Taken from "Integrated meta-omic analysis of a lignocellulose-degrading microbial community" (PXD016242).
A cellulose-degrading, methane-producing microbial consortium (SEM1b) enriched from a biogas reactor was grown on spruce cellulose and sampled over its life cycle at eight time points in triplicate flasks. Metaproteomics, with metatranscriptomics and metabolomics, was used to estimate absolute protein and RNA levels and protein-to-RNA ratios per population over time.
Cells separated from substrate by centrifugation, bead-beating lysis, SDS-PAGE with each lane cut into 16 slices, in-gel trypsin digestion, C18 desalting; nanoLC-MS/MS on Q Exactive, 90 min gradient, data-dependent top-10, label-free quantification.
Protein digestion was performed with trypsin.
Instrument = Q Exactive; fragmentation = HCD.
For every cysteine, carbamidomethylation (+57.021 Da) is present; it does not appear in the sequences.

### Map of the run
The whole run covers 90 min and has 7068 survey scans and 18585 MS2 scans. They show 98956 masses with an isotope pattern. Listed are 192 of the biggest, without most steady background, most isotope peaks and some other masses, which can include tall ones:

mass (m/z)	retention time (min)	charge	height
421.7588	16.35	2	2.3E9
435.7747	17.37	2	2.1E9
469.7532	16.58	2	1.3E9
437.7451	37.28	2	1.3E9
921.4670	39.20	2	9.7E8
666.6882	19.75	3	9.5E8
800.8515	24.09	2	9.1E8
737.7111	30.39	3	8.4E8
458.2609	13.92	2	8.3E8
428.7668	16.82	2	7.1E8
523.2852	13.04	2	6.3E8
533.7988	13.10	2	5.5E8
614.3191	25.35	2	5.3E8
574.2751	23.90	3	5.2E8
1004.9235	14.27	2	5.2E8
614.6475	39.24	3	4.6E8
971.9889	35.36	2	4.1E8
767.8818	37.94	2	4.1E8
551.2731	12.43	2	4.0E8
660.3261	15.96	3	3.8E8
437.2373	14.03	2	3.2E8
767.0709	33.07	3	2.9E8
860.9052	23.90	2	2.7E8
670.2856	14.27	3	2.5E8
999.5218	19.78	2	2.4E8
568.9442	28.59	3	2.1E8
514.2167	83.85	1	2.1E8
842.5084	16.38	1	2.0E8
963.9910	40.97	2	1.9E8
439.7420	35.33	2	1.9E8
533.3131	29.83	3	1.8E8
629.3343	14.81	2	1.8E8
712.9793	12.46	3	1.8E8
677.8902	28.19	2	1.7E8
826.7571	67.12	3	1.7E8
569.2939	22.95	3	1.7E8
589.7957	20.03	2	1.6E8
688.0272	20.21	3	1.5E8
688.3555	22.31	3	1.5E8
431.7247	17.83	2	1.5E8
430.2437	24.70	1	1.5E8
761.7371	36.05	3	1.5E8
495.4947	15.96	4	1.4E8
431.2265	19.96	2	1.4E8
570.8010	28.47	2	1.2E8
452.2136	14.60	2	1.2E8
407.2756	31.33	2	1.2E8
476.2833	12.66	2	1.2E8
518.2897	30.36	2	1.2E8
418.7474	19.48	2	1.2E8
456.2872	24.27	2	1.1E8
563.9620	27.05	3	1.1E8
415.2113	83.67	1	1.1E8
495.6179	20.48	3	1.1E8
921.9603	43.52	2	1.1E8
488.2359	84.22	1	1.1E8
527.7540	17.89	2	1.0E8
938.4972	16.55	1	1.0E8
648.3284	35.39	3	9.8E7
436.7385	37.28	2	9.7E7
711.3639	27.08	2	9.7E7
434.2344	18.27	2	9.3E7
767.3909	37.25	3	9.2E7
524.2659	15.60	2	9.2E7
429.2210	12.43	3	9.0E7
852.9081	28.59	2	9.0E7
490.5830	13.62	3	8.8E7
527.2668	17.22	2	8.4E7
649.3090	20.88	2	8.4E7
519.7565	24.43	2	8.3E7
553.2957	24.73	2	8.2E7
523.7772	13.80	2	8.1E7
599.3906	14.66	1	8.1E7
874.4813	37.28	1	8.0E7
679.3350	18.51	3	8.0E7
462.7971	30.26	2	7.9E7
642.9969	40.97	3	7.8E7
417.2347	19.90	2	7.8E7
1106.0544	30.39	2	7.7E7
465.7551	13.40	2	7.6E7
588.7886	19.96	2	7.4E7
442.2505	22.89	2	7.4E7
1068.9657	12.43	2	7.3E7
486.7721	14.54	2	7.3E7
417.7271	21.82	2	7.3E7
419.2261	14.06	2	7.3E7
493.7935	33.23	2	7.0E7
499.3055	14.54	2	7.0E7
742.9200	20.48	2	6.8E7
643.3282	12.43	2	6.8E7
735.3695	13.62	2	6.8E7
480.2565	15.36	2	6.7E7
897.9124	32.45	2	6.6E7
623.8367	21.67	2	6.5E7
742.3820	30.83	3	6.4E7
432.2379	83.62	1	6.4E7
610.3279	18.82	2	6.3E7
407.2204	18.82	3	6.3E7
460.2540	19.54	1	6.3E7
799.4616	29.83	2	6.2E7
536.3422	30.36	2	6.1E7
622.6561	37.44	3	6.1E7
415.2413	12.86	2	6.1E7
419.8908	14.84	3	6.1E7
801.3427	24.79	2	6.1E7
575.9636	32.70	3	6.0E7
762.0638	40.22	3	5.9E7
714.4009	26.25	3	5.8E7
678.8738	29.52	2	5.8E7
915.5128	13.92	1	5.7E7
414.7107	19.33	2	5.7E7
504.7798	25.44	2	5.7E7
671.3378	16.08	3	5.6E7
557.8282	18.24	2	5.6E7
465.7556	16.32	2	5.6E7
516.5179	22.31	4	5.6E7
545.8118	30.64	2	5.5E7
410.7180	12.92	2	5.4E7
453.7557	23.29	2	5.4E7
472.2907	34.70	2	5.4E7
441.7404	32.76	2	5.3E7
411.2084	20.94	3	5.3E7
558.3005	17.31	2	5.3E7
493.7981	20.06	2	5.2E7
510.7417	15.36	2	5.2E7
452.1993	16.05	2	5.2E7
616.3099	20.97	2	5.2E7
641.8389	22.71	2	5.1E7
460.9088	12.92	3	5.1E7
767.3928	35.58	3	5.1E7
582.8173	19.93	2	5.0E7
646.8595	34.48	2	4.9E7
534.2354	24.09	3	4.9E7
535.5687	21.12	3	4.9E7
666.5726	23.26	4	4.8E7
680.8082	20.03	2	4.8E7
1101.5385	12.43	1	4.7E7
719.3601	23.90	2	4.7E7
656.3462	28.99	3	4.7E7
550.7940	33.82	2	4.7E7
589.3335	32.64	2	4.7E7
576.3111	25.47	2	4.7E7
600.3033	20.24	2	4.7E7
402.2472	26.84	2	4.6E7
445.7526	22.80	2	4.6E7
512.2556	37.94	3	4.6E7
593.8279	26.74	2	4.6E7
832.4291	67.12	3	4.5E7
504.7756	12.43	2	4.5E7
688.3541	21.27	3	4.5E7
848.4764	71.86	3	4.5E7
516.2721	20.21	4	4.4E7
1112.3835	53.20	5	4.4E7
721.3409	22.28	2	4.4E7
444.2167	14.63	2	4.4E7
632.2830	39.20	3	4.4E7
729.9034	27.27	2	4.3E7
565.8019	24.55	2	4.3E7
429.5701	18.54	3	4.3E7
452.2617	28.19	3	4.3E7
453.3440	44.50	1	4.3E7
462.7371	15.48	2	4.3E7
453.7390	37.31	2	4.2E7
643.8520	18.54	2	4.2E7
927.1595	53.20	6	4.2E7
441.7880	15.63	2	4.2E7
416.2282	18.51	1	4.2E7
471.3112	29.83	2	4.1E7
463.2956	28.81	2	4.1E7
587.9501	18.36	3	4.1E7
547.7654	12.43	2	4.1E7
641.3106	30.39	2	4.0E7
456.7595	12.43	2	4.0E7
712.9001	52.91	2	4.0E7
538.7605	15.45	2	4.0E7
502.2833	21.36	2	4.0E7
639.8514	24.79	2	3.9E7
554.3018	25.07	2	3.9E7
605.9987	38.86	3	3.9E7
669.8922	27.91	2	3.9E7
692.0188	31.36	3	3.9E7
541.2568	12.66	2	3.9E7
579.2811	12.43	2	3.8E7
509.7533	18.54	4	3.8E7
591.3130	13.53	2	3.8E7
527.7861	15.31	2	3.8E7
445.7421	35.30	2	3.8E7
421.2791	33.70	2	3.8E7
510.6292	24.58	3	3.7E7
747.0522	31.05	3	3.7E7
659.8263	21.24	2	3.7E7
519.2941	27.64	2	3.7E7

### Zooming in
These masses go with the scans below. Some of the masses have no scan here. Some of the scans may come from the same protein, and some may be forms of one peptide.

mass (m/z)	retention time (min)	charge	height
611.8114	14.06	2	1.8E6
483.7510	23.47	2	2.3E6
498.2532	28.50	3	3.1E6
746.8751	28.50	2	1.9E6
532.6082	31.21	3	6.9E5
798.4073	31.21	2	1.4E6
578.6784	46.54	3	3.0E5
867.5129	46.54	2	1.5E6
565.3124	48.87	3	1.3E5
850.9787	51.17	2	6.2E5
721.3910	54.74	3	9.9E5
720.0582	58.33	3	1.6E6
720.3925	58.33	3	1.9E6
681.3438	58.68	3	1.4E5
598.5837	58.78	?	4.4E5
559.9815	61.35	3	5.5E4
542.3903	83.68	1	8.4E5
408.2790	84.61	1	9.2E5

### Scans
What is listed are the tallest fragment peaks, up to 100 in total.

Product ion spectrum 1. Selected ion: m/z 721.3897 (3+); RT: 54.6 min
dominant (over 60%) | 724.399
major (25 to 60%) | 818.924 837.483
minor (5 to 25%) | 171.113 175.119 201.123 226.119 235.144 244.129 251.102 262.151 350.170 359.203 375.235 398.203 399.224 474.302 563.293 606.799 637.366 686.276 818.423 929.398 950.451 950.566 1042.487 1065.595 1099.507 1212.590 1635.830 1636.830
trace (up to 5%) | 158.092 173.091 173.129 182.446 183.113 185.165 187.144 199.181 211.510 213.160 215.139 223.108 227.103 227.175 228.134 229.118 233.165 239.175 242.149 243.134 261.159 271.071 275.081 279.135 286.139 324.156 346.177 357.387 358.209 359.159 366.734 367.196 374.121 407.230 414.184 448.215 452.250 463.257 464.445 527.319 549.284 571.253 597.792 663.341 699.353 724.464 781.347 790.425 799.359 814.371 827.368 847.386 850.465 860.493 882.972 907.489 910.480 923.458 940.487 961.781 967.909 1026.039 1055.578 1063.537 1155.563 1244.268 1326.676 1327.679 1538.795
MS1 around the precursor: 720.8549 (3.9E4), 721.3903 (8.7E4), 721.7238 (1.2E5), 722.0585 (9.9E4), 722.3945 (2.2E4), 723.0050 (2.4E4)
Top candidate: IGIDKPPEGW(kyn)DLISYVLSR
Probability correct: 90%
From: Peptidyl-tRNA hydrolase (pth, A3DIQ1, Acetivibrio thermocellus)
Fragment assignments:
724.40 y6
837.48 y7
818.92 y14++ isotope
637.37 y5
818.42 y14++
686.28 internal PPEGW(kyn)D
474.30 y4
171.11 b2
950.57 y8
1212.59 b11
175.12 y1
244.13 internal DK
375.24 y3
1065.60 y9
1636.83 y14 isotope
606.80 b11++
201.12 internal IS
262.15 y2
1635.83 y14
399.22 b4
350.17 internal SYV
251.10 internal SY
185.17 internal VL-CO
850.47 b8
199.18 internal LI-CO
223.11 internal SY-CO
358.21 y3-NH3
571.25 internal PPEGW(kyn)
324.16 internal PPE
1538.80 y13
213.16 internal VL
173.13 internal IS-CO
527.32 b5
663.34 b12++
229.12 internal ID
549.28 b10++
907.49 b9
227.10 internal PE
597.79 b11-H2O++
452.25 internal KPPE
463.26 internal ISYV
158.09 y1-NH3
227.18 internal LI
183.11 internal IS-H2O
286.14 internal GID

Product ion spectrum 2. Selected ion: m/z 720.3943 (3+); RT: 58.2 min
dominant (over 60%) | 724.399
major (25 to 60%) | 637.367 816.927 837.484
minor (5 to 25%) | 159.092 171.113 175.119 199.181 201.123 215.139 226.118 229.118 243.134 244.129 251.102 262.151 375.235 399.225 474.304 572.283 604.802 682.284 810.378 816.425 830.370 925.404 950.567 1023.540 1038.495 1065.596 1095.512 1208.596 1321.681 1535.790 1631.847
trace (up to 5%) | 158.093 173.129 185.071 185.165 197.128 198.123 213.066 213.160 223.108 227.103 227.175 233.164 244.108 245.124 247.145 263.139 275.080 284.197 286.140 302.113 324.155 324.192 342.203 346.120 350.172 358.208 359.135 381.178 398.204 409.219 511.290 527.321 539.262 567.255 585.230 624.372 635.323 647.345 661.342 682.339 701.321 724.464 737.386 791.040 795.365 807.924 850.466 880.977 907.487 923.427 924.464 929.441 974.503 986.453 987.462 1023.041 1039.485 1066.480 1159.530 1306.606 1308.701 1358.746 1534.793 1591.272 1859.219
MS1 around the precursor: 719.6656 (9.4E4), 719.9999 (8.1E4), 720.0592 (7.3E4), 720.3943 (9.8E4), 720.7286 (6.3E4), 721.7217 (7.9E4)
Top candidate: IGIDKPPEGWDLISYVLSR via the M+1 peak
Probability correct: 99%
From: Peptidyl-tRNA hydrolase (pth, A3DIQ1, Acetivibrio thermocellus)
Fragment assignments:
724.40 y6
837.48 y7
816.93 y14++ isotope
637.37 y5
816.43 y14++
682.28 internal PPEGWD
474.30 y4
1208.60 b11
950.57 y8
375.24 y3
1321.68 b12
244.13 internal DK
159.09 imm. W
1023.54 y18++ isotope
171.11 b2
1065.60 y9
175.12 y1
262.15 y2
604.80 b11++
1631.85 y14
399.23 b4
201.12 internal IS
251.10 internal SY
199.18 internal LI-CO
229.12 internal ID
1535.79 y13 isotope
1023.04 y18++
358.21 y3-NH3
350.17 internal SYV
223.11 internal SY-CO
324.16 internal PPE
342.20 internal DLI
286.14 internal GID
245.12 y2-NH3
359.14 internal GWD
527.32 b5
907.49 b9
1534.79 y13
567.26 internal PPEGW
1308.70 y11
158.09 y1-NH3
173.13 internal IS-CO
284.20 b3
185.17 internal VL-CO
624.37 b6
381.18 internal PPEG
850.47 b8
213.16 internal VL
585.23 internal PEGWD
227.18 internal LI
244.11 internal GW
661.34 b12++
302.11 internal WD
227.10 internal PE
263.14 internal YV

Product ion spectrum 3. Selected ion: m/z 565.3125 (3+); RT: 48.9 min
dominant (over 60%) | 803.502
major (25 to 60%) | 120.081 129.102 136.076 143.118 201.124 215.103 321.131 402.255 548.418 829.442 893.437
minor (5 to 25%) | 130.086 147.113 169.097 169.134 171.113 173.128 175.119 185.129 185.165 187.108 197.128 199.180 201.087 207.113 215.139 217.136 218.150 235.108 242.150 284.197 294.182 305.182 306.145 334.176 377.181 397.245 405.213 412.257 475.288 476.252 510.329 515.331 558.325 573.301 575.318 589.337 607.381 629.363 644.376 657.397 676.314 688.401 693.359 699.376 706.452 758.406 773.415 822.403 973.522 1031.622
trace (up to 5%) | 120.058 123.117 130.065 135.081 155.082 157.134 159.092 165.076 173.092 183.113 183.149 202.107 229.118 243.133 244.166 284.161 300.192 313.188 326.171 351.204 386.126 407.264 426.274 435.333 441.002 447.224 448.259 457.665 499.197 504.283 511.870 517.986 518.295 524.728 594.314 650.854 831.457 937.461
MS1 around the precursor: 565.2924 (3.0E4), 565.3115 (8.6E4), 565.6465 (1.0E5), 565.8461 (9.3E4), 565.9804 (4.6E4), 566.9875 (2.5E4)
Top candidate: VAAYAVLIAEAM(ox)GLSAK
Probability correct: 99%
From: Diguanylate cyclase and metal dependent phosphohydrolase (Cthe_0129, A3DBP1, Acetivibrio thermocellus)
Fragment assignments:
136.08 imm. Y
129.10 y1-H2O
893.44 y9
201.12 y2-NH3
829.44 y9-CH4SO
143.12 a2
476.25 b5
171.11 b2
147.11 y1
575.32 b6
305.18 y3
306.15 internal AAY
758.41 y8-CH4SO
377.18 internal AAYA
693.36 y7
475.29 y5
629.36 y7-CH4SO
218.15 y2
822.40 y8
284.20 internal AVL
242.15 b3
130.09 y1-NH3
334.18 internal YAV
405.21 b4
558.33 y6-CH4SO
688.40 b7
448.26 a5
447.22 y9++

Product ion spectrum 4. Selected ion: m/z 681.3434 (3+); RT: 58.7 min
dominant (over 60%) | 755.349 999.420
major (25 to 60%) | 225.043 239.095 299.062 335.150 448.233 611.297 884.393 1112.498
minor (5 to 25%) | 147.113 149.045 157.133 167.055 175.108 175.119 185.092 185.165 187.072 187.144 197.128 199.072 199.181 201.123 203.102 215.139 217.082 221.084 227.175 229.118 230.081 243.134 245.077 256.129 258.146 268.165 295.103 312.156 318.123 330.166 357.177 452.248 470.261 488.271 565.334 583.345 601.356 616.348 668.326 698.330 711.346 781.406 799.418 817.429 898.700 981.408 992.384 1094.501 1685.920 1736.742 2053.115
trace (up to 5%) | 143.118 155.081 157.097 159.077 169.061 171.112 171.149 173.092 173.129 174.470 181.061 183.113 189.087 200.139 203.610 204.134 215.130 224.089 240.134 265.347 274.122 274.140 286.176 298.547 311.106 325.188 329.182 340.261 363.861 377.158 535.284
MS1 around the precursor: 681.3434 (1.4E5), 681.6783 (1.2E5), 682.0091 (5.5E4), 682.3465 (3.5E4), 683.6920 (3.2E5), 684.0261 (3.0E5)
Top candidate: TTATILSEILDEGSYLCR
Probability correct: 99%
From: Diguanylate cyclase and metal dependent phosphohydrolase (Cthe_0129, A3DBP1, Acetivibrio thermocellus)
Fragment assignments:
755.35 y6
999.42 y8
884.39 y7
448.23 y3
1112.50 y9
611.30 y4
335.15 y2
215.14 internal TI
357.18 b4-H2O
175.12 y1
470.26 b5-H2O
583.35 b6-H2O
799.42 b8-H2O
229.12 internal LD
203.10 b2
175.11 a2
256.13 b3-H2O
698.33 y5
217.08 internal SE
187.14 internal TI-CO
330.17 internal LSE
981.41 y8-H2O
245.08 internal DE
185.09 b2-H2O
312.16 internal LSE-H2O
199.18 internal IL-CO
488.27 b5
318.12 y2-NH3
227.18 internal IL
601.36 b6
199.07 internal SE-H2O
201.12 internal LS
268.17 internal ATI-H2O
197.13 internal TI-H2O
243.13 internal EI
1094.50 y9-H2O
817.43 b8
187.07 internal EG
274.14 b3
274.12 internal LC
286.18 internal ATI
183.11 internal LS-H2O
173.13 internal LS-CO
169.06 internal EG-H2O
159.08 internal EG-CO
173.09 internal TA
189.09 internal SE-CO
155.08 internal TA-H2O

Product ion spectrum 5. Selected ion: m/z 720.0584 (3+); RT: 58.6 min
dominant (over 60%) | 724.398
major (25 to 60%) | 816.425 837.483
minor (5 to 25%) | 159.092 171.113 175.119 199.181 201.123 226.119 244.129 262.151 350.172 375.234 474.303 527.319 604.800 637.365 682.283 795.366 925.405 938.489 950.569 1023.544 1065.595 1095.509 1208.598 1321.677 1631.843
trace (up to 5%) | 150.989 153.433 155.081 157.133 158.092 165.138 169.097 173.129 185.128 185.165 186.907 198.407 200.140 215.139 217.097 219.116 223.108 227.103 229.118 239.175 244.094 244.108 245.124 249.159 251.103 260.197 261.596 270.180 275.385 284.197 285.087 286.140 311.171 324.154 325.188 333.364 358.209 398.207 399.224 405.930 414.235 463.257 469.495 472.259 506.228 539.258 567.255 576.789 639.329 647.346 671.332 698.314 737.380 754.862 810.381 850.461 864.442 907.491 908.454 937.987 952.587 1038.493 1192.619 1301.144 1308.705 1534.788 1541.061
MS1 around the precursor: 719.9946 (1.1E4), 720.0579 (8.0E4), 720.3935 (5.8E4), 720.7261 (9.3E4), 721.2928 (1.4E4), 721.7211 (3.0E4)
Compared with scan 1, the neutral mass is about 3.99 Da lighter. The peaks in common include scan 1's y2, y3, y4, y5, y6, y7, y8 and y9. Moved by the same mass, divided by the ion's charge: that scan's b11 to 1208.60, b11++ to 604.80, y13 to 1534.79, y14 to 1631.84, y14++ to 816.43.
Top candidate: IGIDKPPEGWDLISYVLSR
Probability correct: 99%
From: Peptidyl-tRNA hydrolase (pth, A3DIQ1, Acetivibrio thermocellus)
Fragment assignments:
724.40 y6
837.48 y7
816.43 y14++
637.37 y5
682.28 internal PPEGWD
474.30 y4
1208.60 b11
604.80 b11++
950.57 y8
1631.84 y14
171.11 b2
244.13 internal DK
375.23 y3
175.12 y1
1065.60 y9
201.12 internal IS
159.09 imm. W
1321.68 b12
262.15 y2
527.32 b5
350.17 internal SYV
173.13 internal IS-CO
229.12 internal ID
399.22 b4
244.11 internal GW
251.10 internal SY
358.21 y3-NH3
937.99 y16++
245.12 y2-NH3
907.49 b9
284.20 b3
324.15 internal PPE
1308.71 y11
1534.79 y13
698.31 internal PEGWDL
850.46 b8
223.11 internal SY-CO
567.26 internal PPEGW
463.26 internal ISYV
414.24 internal GIDK
286.14 internal GID
227.10 internal PE
158.09 y1-NH3

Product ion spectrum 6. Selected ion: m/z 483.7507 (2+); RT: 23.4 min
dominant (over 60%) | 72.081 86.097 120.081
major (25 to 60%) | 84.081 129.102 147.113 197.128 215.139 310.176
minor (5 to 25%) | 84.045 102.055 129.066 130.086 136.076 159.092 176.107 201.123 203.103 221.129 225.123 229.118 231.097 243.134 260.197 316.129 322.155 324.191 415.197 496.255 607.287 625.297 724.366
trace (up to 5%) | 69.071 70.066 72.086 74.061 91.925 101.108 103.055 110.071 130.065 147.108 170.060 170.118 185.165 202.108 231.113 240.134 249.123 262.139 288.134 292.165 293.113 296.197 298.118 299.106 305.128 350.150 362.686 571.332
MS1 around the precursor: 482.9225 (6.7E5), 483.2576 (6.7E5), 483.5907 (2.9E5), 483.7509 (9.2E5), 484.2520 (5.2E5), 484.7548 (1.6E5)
Top candidate: EIVEWYK
Probability correct: 99%
From: Peptidyl-tRNA hydrolase (pth, A3DIQ1, Acetivibrio thermocellus)
Fragment assignments:
72.08 imm. V
86.10 imm. L/I
215.14 a2
147.11 y1
129.10 y1-H2O
310.18 y2
84.08 imm. K-NH3
724.37 y5
625.30 y4
136.08 imm. Y
130.09 y1-NH3
159.09 imm. W
496.26 y3
102.06 a1
229.12 internal VE
84.05 imm. E-H2O
607.29 y4-H2O
322.16 internal WY-CO
201.12 internal VE-CO
243.13 b2
225.12 b2-H2O
316.13 internal EW
415.20 internal VEW
324.19 b3-H2O
292.17 y2-H2O
298.12 internal EW-H2O
362.69 y5++
288.13 internal EW-CO
350.15 internal WY
101.11 imm. K

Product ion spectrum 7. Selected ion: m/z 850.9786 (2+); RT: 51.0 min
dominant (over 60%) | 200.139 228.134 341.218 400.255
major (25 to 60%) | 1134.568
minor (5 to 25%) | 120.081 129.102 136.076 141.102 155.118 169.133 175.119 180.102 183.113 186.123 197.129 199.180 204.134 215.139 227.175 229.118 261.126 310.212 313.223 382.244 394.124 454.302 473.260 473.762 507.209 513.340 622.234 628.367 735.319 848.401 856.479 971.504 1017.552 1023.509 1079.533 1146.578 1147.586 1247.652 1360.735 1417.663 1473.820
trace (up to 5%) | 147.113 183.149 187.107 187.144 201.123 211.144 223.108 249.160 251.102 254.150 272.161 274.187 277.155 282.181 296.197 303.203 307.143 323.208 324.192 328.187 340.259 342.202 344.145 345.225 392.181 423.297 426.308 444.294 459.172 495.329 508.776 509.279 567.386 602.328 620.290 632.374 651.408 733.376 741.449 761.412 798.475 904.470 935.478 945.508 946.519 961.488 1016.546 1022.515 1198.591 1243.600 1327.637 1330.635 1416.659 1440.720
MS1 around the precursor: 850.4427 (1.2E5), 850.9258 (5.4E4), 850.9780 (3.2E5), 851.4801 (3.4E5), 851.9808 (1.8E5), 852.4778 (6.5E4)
Top candidate: NIIIIYDDIDLPVGK
Probability correct: 99%
From: Peptidyl-tRNA hydrolase (pth, A3DIQ1, Acetivibrio thermocellus)
Fragment assignments:
228.13 b2
200.14 a2
400.26 y4
341.22 b3
1134.57 y10
454.30 b4
1247.65 y11
513.34 y5
204.13 y2
227.18 internal II
1360.74 y12
136.08 imm. Y
199.18 internal II-CO
628.37 y6
971.50 y9
197.13 internal PV
507.21 internal IYDD
129.10 y1-H2O
169.13 internal PV-CO
229.12 internal DI
310.21 internal LPV
313.22 a3
1473.82 y13
382.24 y4-H2O
856.48 y8
186.12 y2-H2O
394.12 internal YDD
741.45 y7
303.20 y3
567.39 b5
340.26 internal III
344.15 internal DDI
459.17 internal DDID
249.16 internal IY-CO
254.15 internal PVG
211.14 internal LP
324.19 b3-NH3
183.15 internal LP-CO
147.11 y1
323.21 b3-H2O
201.12 internal DI-CO
277.16 internal IY
342.20 internal IDL
426.31 a4
392.18 internal IYD
187.11 y2-NH3

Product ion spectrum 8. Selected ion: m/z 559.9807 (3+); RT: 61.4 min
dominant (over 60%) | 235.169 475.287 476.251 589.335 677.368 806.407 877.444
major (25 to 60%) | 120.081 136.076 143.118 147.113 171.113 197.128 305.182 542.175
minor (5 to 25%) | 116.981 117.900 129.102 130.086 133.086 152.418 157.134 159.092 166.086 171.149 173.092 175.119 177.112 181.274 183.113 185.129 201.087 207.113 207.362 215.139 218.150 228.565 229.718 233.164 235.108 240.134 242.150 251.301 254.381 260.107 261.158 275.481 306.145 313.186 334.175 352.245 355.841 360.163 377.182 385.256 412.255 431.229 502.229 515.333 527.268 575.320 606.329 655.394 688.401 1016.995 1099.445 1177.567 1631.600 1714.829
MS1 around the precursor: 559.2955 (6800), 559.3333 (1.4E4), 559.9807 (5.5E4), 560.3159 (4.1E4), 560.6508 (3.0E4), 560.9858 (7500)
Against scan 3, the neutral mass is about 16.00 Da lighter. Recurring here: scan 3's b3, b5, b6, b7, y1, y2, y3 and y5. Shifted by that mass: that scan's y7 to 677.37, y8 to 806.41, y9 to 877.44.
Top candidate: VAAYAVLIAEAMGLSAK
Probability correct: 99%
From: Diguanylate cyclase and metal dependent phosphohydrolase (Cthe_0129, A3DBP1, Acetivibrio thermocellus)
Fragment assignments:
677.37 y7
806.41 y8
877.44 y9
475.29 y5
476.25 b5
305.18 y3
136.08 imm. Y
143.12 a2
147.11 y1
171.11 b2
606.33 y6
575.32 b6
377.18 internal AAYA
201.09 internal AE
129.10 y1-H2O
688.40 b7
130.09 y1-NH3
185.13 internal IA
218.15 y2
306.15 internal AAY
242.15 b3
334.18 internal YAV
235.11 internal AY
207.11 internal AY-CO
260.11 internal AMG
157.13 internal IA-CO
173.09 internal AE-CO

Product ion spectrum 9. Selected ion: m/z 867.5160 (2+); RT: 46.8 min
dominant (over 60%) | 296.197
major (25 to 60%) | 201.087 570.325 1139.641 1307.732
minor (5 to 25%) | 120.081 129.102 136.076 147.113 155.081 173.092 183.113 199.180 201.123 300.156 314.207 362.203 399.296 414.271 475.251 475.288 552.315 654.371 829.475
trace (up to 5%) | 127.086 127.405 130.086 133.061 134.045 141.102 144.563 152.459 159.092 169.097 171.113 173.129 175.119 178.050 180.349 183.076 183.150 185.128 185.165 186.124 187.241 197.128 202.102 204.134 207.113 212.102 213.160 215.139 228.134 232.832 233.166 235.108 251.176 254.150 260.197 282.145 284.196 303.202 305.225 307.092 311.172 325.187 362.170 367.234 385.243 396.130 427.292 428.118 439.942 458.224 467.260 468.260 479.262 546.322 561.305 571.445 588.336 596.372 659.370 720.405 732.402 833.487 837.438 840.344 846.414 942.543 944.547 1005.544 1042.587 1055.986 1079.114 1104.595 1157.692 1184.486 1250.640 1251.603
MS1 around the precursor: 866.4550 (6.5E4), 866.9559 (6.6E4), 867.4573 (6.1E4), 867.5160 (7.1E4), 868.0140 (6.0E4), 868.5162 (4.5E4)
Top candidate: VTLIPAPGGVGLAIGDVGK
Probability correct: 99%
From: Small ribosomal subunit protein uS5 (rps5, O26131, Methanothermobacter thermautotrophicus)
Fragment assignments:
296.20 b3-H2O
1307.73 y15
1139.64 y13
570.33 y13++
314.21 b3
183.11 b2-H2O
829.48 y9
129.10 y1-H2O
155.08 internal PG
399.30 a4
201.12 b2
654.37 y15++
147.11 y1
475.25 y5
588.34 y6
427.29 b4
659.37 y7
215.14 internal TL
169.10 internal PA
1042.59 y12
311.17 internal PGGV
204.13 y2
944.55 b11-H2O
141.10 internal PA-CO
212.10 internal PGG
186.12 y2-H2O
173.13 a2
303.20 y3
479.26 internal PAPGGV
458.22 y5-NH3
185.13 internal LA
197.13 internal TL-H2O
171.11 internal GL
130.09 y1-NH3
127.09 internal PG-CO

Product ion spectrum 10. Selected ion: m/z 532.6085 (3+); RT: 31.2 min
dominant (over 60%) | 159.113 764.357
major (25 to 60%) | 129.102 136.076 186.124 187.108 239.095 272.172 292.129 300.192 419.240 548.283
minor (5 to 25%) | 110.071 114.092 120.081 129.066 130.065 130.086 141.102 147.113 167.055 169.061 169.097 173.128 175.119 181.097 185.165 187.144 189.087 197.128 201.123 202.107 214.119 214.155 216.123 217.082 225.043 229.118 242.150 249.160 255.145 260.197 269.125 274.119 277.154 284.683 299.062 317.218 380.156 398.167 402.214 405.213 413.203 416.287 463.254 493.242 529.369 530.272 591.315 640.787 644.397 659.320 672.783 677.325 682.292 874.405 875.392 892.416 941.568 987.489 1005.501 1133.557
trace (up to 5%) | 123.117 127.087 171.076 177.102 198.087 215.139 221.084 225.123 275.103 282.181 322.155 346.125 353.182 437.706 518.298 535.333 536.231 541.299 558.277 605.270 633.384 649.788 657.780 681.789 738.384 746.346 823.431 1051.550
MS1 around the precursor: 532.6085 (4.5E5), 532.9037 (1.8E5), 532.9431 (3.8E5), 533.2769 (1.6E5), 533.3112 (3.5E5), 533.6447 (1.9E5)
Top candidate: SVIYQLQSEEFPR
Probability correct: 99%
From: Peptidyl-tRNA hydrolase (pth, A3DIQ1, Acetivibrio thermocellus)
Fragment assignments:
159.11 a2
764.36 y6
136.08 imm. Y
187.11 b2
548.28 y4
292.13 internal YQ
300.19 b3
419.24 y3
272.17 y2
405.21 internal IYQ
892.42 y7
120.08 imm. F
249.16 internal IY-CO
677.33 y5
255.15 y2-NH3
1005.50 y8
175.12 y1
875.39 y7-NH3
277.15 internal IY
217.08 internal SE
242.15 internal QL
169.10 b2-H2O
463.25 b4
874.41 y7-H2O
189.09 internal SE-CO
1133.56 y9
591.32 b5
214.16 internal QL-CO
659.32 y5-H2O
530.27 y4-H2O
402.21 y3-NH3
987.49 y8-H2O
437.71 y7-H2O++
558.28 y9-H2O++
518.30 internal IYQL
282.18 b3-H2O
746.35 y6-H2O
346.13 internal SEE

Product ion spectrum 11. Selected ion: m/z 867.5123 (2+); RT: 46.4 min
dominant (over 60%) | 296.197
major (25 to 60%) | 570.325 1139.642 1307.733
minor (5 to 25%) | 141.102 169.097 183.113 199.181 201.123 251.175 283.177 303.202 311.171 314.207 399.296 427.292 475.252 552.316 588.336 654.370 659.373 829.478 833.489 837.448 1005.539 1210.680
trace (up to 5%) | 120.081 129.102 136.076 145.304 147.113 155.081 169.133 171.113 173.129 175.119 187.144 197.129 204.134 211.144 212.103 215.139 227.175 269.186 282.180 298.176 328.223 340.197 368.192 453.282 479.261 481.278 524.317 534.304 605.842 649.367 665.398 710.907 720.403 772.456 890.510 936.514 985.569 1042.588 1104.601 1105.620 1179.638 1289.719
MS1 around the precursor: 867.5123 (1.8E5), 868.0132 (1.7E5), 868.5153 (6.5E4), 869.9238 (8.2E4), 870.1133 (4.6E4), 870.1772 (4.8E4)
The same precursor as scan 9 and at about the same time. Shared peaks include scan 9's y6, y7, y9, y12, y13, y13++, y15 and y15++.
Top candidate: VTLIPAPGGVGLAIGDVGK
Probability correct: 99%
From: Small ribosomal subunit protein uS5 (rps5, O26131, Methanothermobacter thermautotrophicus)
Fragment assignments:
296.20 b3-H2O
1307.73 y15
570.33 y13++
1139.64 y13
314.21 b3
183.11 b2-H2O
829.48 y9
201.12 b2
199.18 internal LI-CO
399.30 a4
659.37 y7
475.25 y5
654.37 y15++
311.17 internal PGGV
169.10 internal PA
1210.68 y14
141.10 internal PA-CO
427.29 b4
303.20 y3
588.34 y6
204.13 y2
1042.59 y12
481.28 internal PGGVGL
129.10 y1-H2O
605.84 y14++
215.14 internal TL
985.57 y11
212.10 internal PGG
173.13 a2
479.26 internal PAPGGV
328.22 internal TLI
772.46 y8
1289.72 y15-H2O
147.11 y1
155.08 internal PG
227.18 internal LI
211.14 internal IP
282.18 internal IPA
368.19 internal PGGVG
710.91 y16++
197.13 internal TL-H2O
171.11 internal GL
187.14 internal TL-CO

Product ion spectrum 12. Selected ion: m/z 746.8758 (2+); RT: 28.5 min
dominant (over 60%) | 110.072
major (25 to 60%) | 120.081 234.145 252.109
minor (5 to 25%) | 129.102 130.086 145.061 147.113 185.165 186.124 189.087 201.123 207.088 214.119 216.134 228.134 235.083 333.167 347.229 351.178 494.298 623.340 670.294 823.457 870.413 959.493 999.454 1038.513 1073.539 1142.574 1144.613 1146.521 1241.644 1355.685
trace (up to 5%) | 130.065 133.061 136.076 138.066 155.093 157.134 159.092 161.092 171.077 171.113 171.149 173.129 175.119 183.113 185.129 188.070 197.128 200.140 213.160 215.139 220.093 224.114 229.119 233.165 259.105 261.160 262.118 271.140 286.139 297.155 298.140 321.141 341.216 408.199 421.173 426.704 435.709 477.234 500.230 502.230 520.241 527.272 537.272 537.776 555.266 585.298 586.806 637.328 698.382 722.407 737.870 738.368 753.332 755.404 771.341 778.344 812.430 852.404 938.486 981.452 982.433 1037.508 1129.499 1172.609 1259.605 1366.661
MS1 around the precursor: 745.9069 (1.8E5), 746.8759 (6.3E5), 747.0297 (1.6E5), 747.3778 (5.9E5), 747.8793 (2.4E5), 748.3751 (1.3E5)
Top candidate: HNVGFDTVEFLSK
Probability correct: 99%
From: Peptidyl-tRNA hydrolase (pth, A3DIQ1, Acetivibrio thermocellus)
Fragment assignments:
110.07 imm. H
252.11 b2
120.08 imm. F
234.15 y2
129.10 y1-H2O
333.17 b3-H2O
147.11 y1
999.45 b9
235.08 b2-NH3
1142.57 y10
494.30 y4
351.18 b3
186.12 internal NV-CO
1241.64 y11
130.09 y1-NH3
347.23 y3
1146.52 b10
216.13 y2-H2O
1355.69 y12
623.34 y5
201.12 internal TV
214.12 internal NV
870.41 b8
823.46 y7
670.29 b6
224.11 a2
173.13 internal TV-CO
771.34 b7
229.12 internal VE
738.37 precursor-NH3++
183.11 internal TV-H2O
426.70 b8-H2O++
938.49 y8
981.45 b9-H2O
753.33 b7-H2O
737.87 precursor-H2O++
555.27 b5
271.14 internal NVG
982.43 b9-NH3
1259.61 b11
722.41 y6
408.20 b4
852.40 b8-H2O
1129.50 b10-NH3
233.17 internal FL-CO
261.16 internal FL
500.23 b9++
527.27 a5
435.71 b8++
421.17 internal GFDT
477.23 internal TVEF

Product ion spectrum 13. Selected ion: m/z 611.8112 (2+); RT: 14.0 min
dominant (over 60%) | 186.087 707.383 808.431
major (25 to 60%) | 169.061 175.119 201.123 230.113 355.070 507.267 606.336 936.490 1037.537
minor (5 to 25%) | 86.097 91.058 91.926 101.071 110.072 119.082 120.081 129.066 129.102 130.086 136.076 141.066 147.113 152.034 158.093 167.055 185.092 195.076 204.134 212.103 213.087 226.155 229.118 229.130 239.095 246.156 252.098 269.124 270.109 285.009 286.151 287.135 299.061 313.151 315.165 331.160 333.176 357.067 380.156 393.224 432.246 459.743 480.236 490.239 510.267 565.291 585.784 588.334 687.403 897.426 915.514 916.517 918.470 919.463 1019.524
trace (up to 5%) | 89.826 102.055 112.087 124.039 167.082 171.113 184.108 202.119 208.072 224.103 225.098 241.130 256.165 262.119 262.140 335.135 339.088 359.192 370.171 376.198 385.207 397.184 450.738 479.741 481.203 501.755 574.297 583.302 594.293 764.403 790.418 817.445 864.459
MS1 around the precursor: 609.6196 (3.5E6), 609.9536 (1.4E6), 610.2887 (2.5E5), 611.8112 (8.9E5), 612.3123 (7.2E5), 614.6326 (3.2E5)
Top candidate: GQTQTTVNFAR
Probability correct: 99%
From: Small ribosomal subunit protein uS5 (rps5, O26131, Methanothermobacter thermautotrophicus)
Fragment assignments:
808.43 y7
186.09 b2
707.38 y6
169.06 b2-NH3
1037.54 y9
507.27 y4
230.11 internal QT
936.49 y8
175.12 y1
606.34 y5
201.12 internal TV
269.12 b3-H2O
287.14 b3
246.16 y2
101.07 imm. Q
212.10 internal QT-H2O
510.27 y9-H2O++
393.22 y3
270.11 b3-NH3
459.74 y8-H2O++
919.46 y8-NH3
158.09 a2
229.13 y2-NH3
1019.52 y9-H2O
315.17 internal TVN
313.15 internal TQT-H2O
490.24 y4-NH3
331.16 internal TQT
120.08 imm. F
790.42 y7-H2O
202.12 internal QT-CO
376.20 y3-NH3
397.18 b4-H2O
574.30 y10-H2O++
112.09 imm. R-NH3
262.12 internal NF
583.30 y10++

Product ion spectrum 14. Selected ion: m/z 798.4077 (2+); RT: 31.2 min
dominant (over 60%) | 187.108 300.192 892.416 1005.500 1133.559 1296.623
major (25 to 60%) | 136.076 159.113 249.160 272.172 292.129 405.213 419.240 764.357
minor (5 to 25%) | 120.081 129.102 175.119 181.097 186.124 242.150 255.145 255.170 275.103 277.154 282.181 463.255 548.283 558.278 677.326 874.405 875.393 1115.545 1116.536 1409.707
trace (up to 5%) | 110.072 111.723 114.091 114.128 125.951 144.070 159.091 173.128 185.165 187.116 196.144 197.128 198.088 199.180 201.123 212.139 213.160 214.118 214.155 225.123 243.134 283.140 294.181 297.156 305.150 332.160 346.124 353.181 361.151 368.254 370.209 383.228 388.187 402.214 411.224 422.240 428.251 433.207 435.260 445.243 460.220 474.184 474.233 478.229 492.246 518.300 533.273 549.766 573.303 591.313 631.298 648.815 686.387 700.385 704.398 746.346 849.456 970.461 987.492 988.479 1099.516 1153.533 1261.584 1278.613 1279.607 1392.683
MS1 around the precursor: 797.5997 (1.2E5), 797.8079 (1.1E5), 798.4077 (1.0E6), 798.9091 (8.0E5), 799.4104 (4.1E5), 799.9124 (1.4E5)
The same neutral mass as scan 10, at another charge and at about the same time. Recurring here: scan 10's y2, y3, y4, y5, y6, y7, y8 and y9.
Top candidate: SVIYQLQSEEFPR
Probability correct: 99%
From: Peptidyl-tRNA hydrolase (pth, A3DIQ1, Acetivibrio thermocellus)
Fragment assignments:
1005.50 y8
187.11 b2
1296.62 y10
892.42 y7
1133.56 y9
300.19 b3
764.36 y6
159.11 a2
292.13 internal YQ
272.17 y2
136.08 imm. Y
419.24 y3
249.16 internal IY-CO
405.21 internal IYQ
1116.54 y9-NH3
548.28 y4
875.39 y7-NH3
277.15 internal IY
1409.71 y11
255.15 y2-NH3
874.41 y7-H2O
677.33 y5
175.12 y1
120.08 imm. F
242.15 internal QL
1115.55 y9-H2O
282.18 b3-H2O
463.26 b4
558.28 y9-H2O++
573.30 b5-H2O
445.24 b4-H2O
987.49 y8-H2O
435.26 a4
591.31 b5
214.16 internal QL-CO
704.40 b6
518.30 internal IYQL
370.21 internal QLQ
185.17 internal VI-CO
988.48 y8-NH3
402.21 y3-NH3
346.12 internal SEE
1392.68 y11-NH3
686.39 b6-H2O
213.16 internal VI
746.35 y6-H2O
1278.61 y10-H2O
533.27 internal YQLQ
474.18 internal QSEE
648.82 y10++

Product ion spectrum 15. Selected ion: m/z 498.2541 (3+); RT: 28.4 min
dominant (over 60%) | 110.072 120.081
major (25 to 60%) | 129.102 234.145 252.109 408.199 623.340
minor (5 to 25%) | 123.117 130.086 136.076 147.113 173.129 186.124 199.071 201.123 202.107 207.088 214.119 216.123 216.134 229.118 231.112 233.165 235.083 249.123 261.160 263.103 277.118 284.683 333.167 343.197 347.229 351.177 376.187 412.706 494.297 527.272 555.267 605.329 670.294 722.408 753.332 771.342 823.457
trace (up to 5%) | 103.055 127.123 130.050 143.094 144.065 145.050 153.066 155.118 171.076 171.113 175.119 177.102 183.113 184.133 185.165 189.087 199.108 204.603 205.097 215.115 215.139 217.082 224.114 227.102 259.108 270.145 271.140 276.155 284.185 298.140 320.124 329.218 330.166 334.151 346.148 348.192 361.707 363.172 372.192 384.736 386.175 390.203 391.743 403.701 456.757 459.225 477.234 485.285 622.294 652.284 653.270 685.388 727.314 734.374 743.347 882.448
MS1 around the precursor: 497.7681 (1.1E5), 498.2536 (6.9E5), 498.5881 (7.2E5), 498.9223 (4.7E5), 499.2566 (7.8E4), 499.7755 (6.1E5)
Same neutral mass as scan 12, in a different charge state and at about the same time. Recurring here: that scan's b7, y1, y2, y3, y4, y5, y6 and y7.
Top candidate: HNVGFDTVEFLSK
Probability correct: 99%
From: Peptidyl-tRNA hydrolase (pth, A3DIQ1, Acetivibrio thermocellus)
Fragment assignments:
120.08 imm. F
110.07 imm. H
234.15 y2
252.11 b2
408.20 b4
623.34 y5
129.10 y1-H2O
670.29 b6
147.11 y1
494.30 y4
347.23 y3
233.17 internal FL-CO
173.13 internal TV-CO
201.12 internal TV
555.27 b5
351.18 b3
277.12 internal EF
753.33 b7-H2O
722.41 y6
229.12 internal VE
130.09 y1-NH3
249.12 internal EF-CO
333.17 b3-H2O
605.33 y5-H2O
216.13 y2-H2O
771.34 b7
214.12 internal NV
527.27 a5
261.16 internal FL
376.19 internal VEF
235.08 b2-NH3
186.12 internal NV-CO
263.10 internal FD
199.07 internal DT-H2O
823.46 y7
183.11 internal TV-H2O
189.09 internal DT-CO
177.10 internal GF-CO
259.11 internal EF-H2O
217.08 internal DT
386.18 b7++
390.20 internal EFL
477.23 internal TVEF
348.19 internal FLS
205.10 internal GF
224.11 a2
271.14 internal NVG
330.17 internal TVE
320.12 internal GFD
653.27 b6-NH3
743.35 a7
329.22 y3-H2O
372.19 internal EFL-H2O
652.28 b6-H2O
334.15 b3-NH3
361.71 y6++
204.60 b4++

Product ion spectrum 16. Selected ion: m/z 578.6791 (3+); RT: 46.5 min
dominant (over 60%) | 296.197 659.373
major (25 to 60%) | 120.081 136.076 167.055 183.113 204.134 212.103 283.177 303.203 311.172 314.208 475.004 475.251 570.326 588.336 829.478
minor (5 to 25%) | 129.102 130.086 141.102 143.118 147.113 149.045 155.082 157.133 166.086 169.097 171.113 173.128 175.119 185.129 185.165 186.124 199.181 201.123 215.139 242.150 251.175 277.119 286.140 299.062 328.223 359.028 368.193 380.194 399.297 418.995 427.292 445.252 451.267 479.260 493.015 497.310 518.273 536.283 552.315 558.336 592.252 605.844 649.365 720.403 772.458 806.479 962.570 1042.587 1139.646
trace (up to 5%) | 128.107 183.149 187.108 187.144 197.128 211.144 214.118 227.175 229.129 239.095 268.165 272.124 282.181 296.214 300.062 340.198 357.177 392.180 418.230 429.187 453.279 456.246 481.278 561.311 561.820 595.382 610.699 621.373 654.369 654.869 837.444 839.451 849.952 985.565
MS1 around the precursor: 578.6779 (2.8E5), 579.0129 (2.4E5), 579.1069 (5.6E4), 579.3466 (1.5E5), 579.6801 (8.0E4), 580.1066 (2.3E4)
The same neutral mass as scan 9, in a different charge state and at about the same time. The peaks in common include that scan's y5, y6, y7, y9, y12, y13, y13++ and y15++.
Top candidate: VTLIPAPGGVGLAIGDVGK
Probability correct: 99%
From: Small ribosomal subunit protein uS5 (rps5, O26131, Methanothermobacter thermautotrophicus)
Fragment assignments:
296.20 b3-H2O
659.37 y7
475.25 y5
829.48 y9
588.34 y6
570.33 y13++
303.20 y3
204.13 y2
314.21 b3
311.17 internal PGGV
183.11 b2-H2O
212.10 internal PGG
201.12 b2
129.10 y1-H2O
169.10 internal PA
427.29 b4
399.30 a4
1139.65 y13
147.11 y1
199.18 internal LI-CO
141.10 internal PA-CO
173.13 a2
1042.59 y12
143.12 internal GL-CO
155.08 internal PG
171.11 internal GL
479.26 internal PAPGGV
242.15 internal GLA
157.13 internal LA-CO
215.14 internal TL
380.19 internal PAPGG
368.19 internal PGGVG
185.13 internal LA
772.46 y8
962.57 b11
186.12 y2-H2O
806.48 b9
286.14 internal IGD
605.84 y14++
328.22 internal TLI
130.09 y1-NH3
357.18 internal AIGD
481.28 internal PGGVGL
418.23 y4
187.14 internal TL-CO
595.38 b6
187.11 y2-NH3
227.18 internal LI
197.13 internal TL-H2O
654.87 y15++ isotope
985.57 y11
211.14 internal IP
654.37 y15++
282.18 internal IPA
272.12 internal GDV
214.12 internal GGV
183.15 internal IP-CO

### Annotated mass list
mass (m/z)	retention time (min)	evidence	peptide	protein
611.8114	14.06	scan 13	GQTQTTVNFAR	rps5
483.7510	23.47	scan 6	EIVEWYK	pth
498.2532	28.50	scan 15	HNVGFDTVEFLSK	pth
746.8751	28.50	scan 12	HNVGFDTVEFLSK	pth
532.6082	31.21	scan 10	SVIYQLQSEEFPR	pth
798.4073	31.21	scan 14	SVIYQLQSEEFPR	pth
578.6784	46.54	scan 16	VTLIPAPGGVGLAIGDVGK	rps5
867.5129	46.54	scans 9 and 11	VTLIPAPGGVGLAIGDVGK	rps5
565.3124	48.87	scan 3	VAAYAVLIAEAM(ox)GLSAK	Diguanylate cyclase and metal dependent phosphohydrolase (A3DBP1)
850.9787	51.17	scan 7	NIIIIYDDIDLPVGK	pth
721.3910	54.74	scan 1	IGIDKPPEGW(kyn)DLISYVLSR	pth
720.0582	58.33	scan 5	IGIDKPPEGWDLISYVLSR	pth
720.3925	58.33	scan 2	IGIDKPPEGWDLISYVLSR via the M+1 peak	pth
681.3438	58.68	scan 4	TTATILSEILDEGSYLCR	Diguanylate cyclase and metal dependent phosphohydrolase (A3DBP1)
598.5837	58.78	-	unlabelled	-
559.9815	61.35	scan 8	VAAYAVLIAEAMGLSAK	Diguanylate cyclase and metal dependent phosphohydrolase (A3DBP1)
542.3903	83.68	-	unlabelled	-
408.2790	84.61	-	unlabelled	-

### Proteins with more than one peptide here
- Scans 1, 2, 5, 6, 7, 10, 12, 14 and 15: 5 peptides of Peptidyl-tRNA hydrolase (pth, A3DIQ1, Acetivibrio thermocellus). These scans cover residues 29-41, 84-90, 95-109, 126-138 and 141-159 of its 196 residues.
- Scans 3, 4 and 8: 2 peptides of Diguanylate cyclase and metal dependent phosphohydrolase (Cthe_0129, A3DBP1, Acetivibrio thermocellus). These scans cover residues 200-217 and 346-362 of its 505 residues.
- Scans 9, 11, 13 and 16: 2 peptides of Small ribosomal subunit protein uS5 (rps5, O26131, Methanothermobacter thermautotrophicus). These scans cover residues 144-162 and 179-189 of its 216 residues.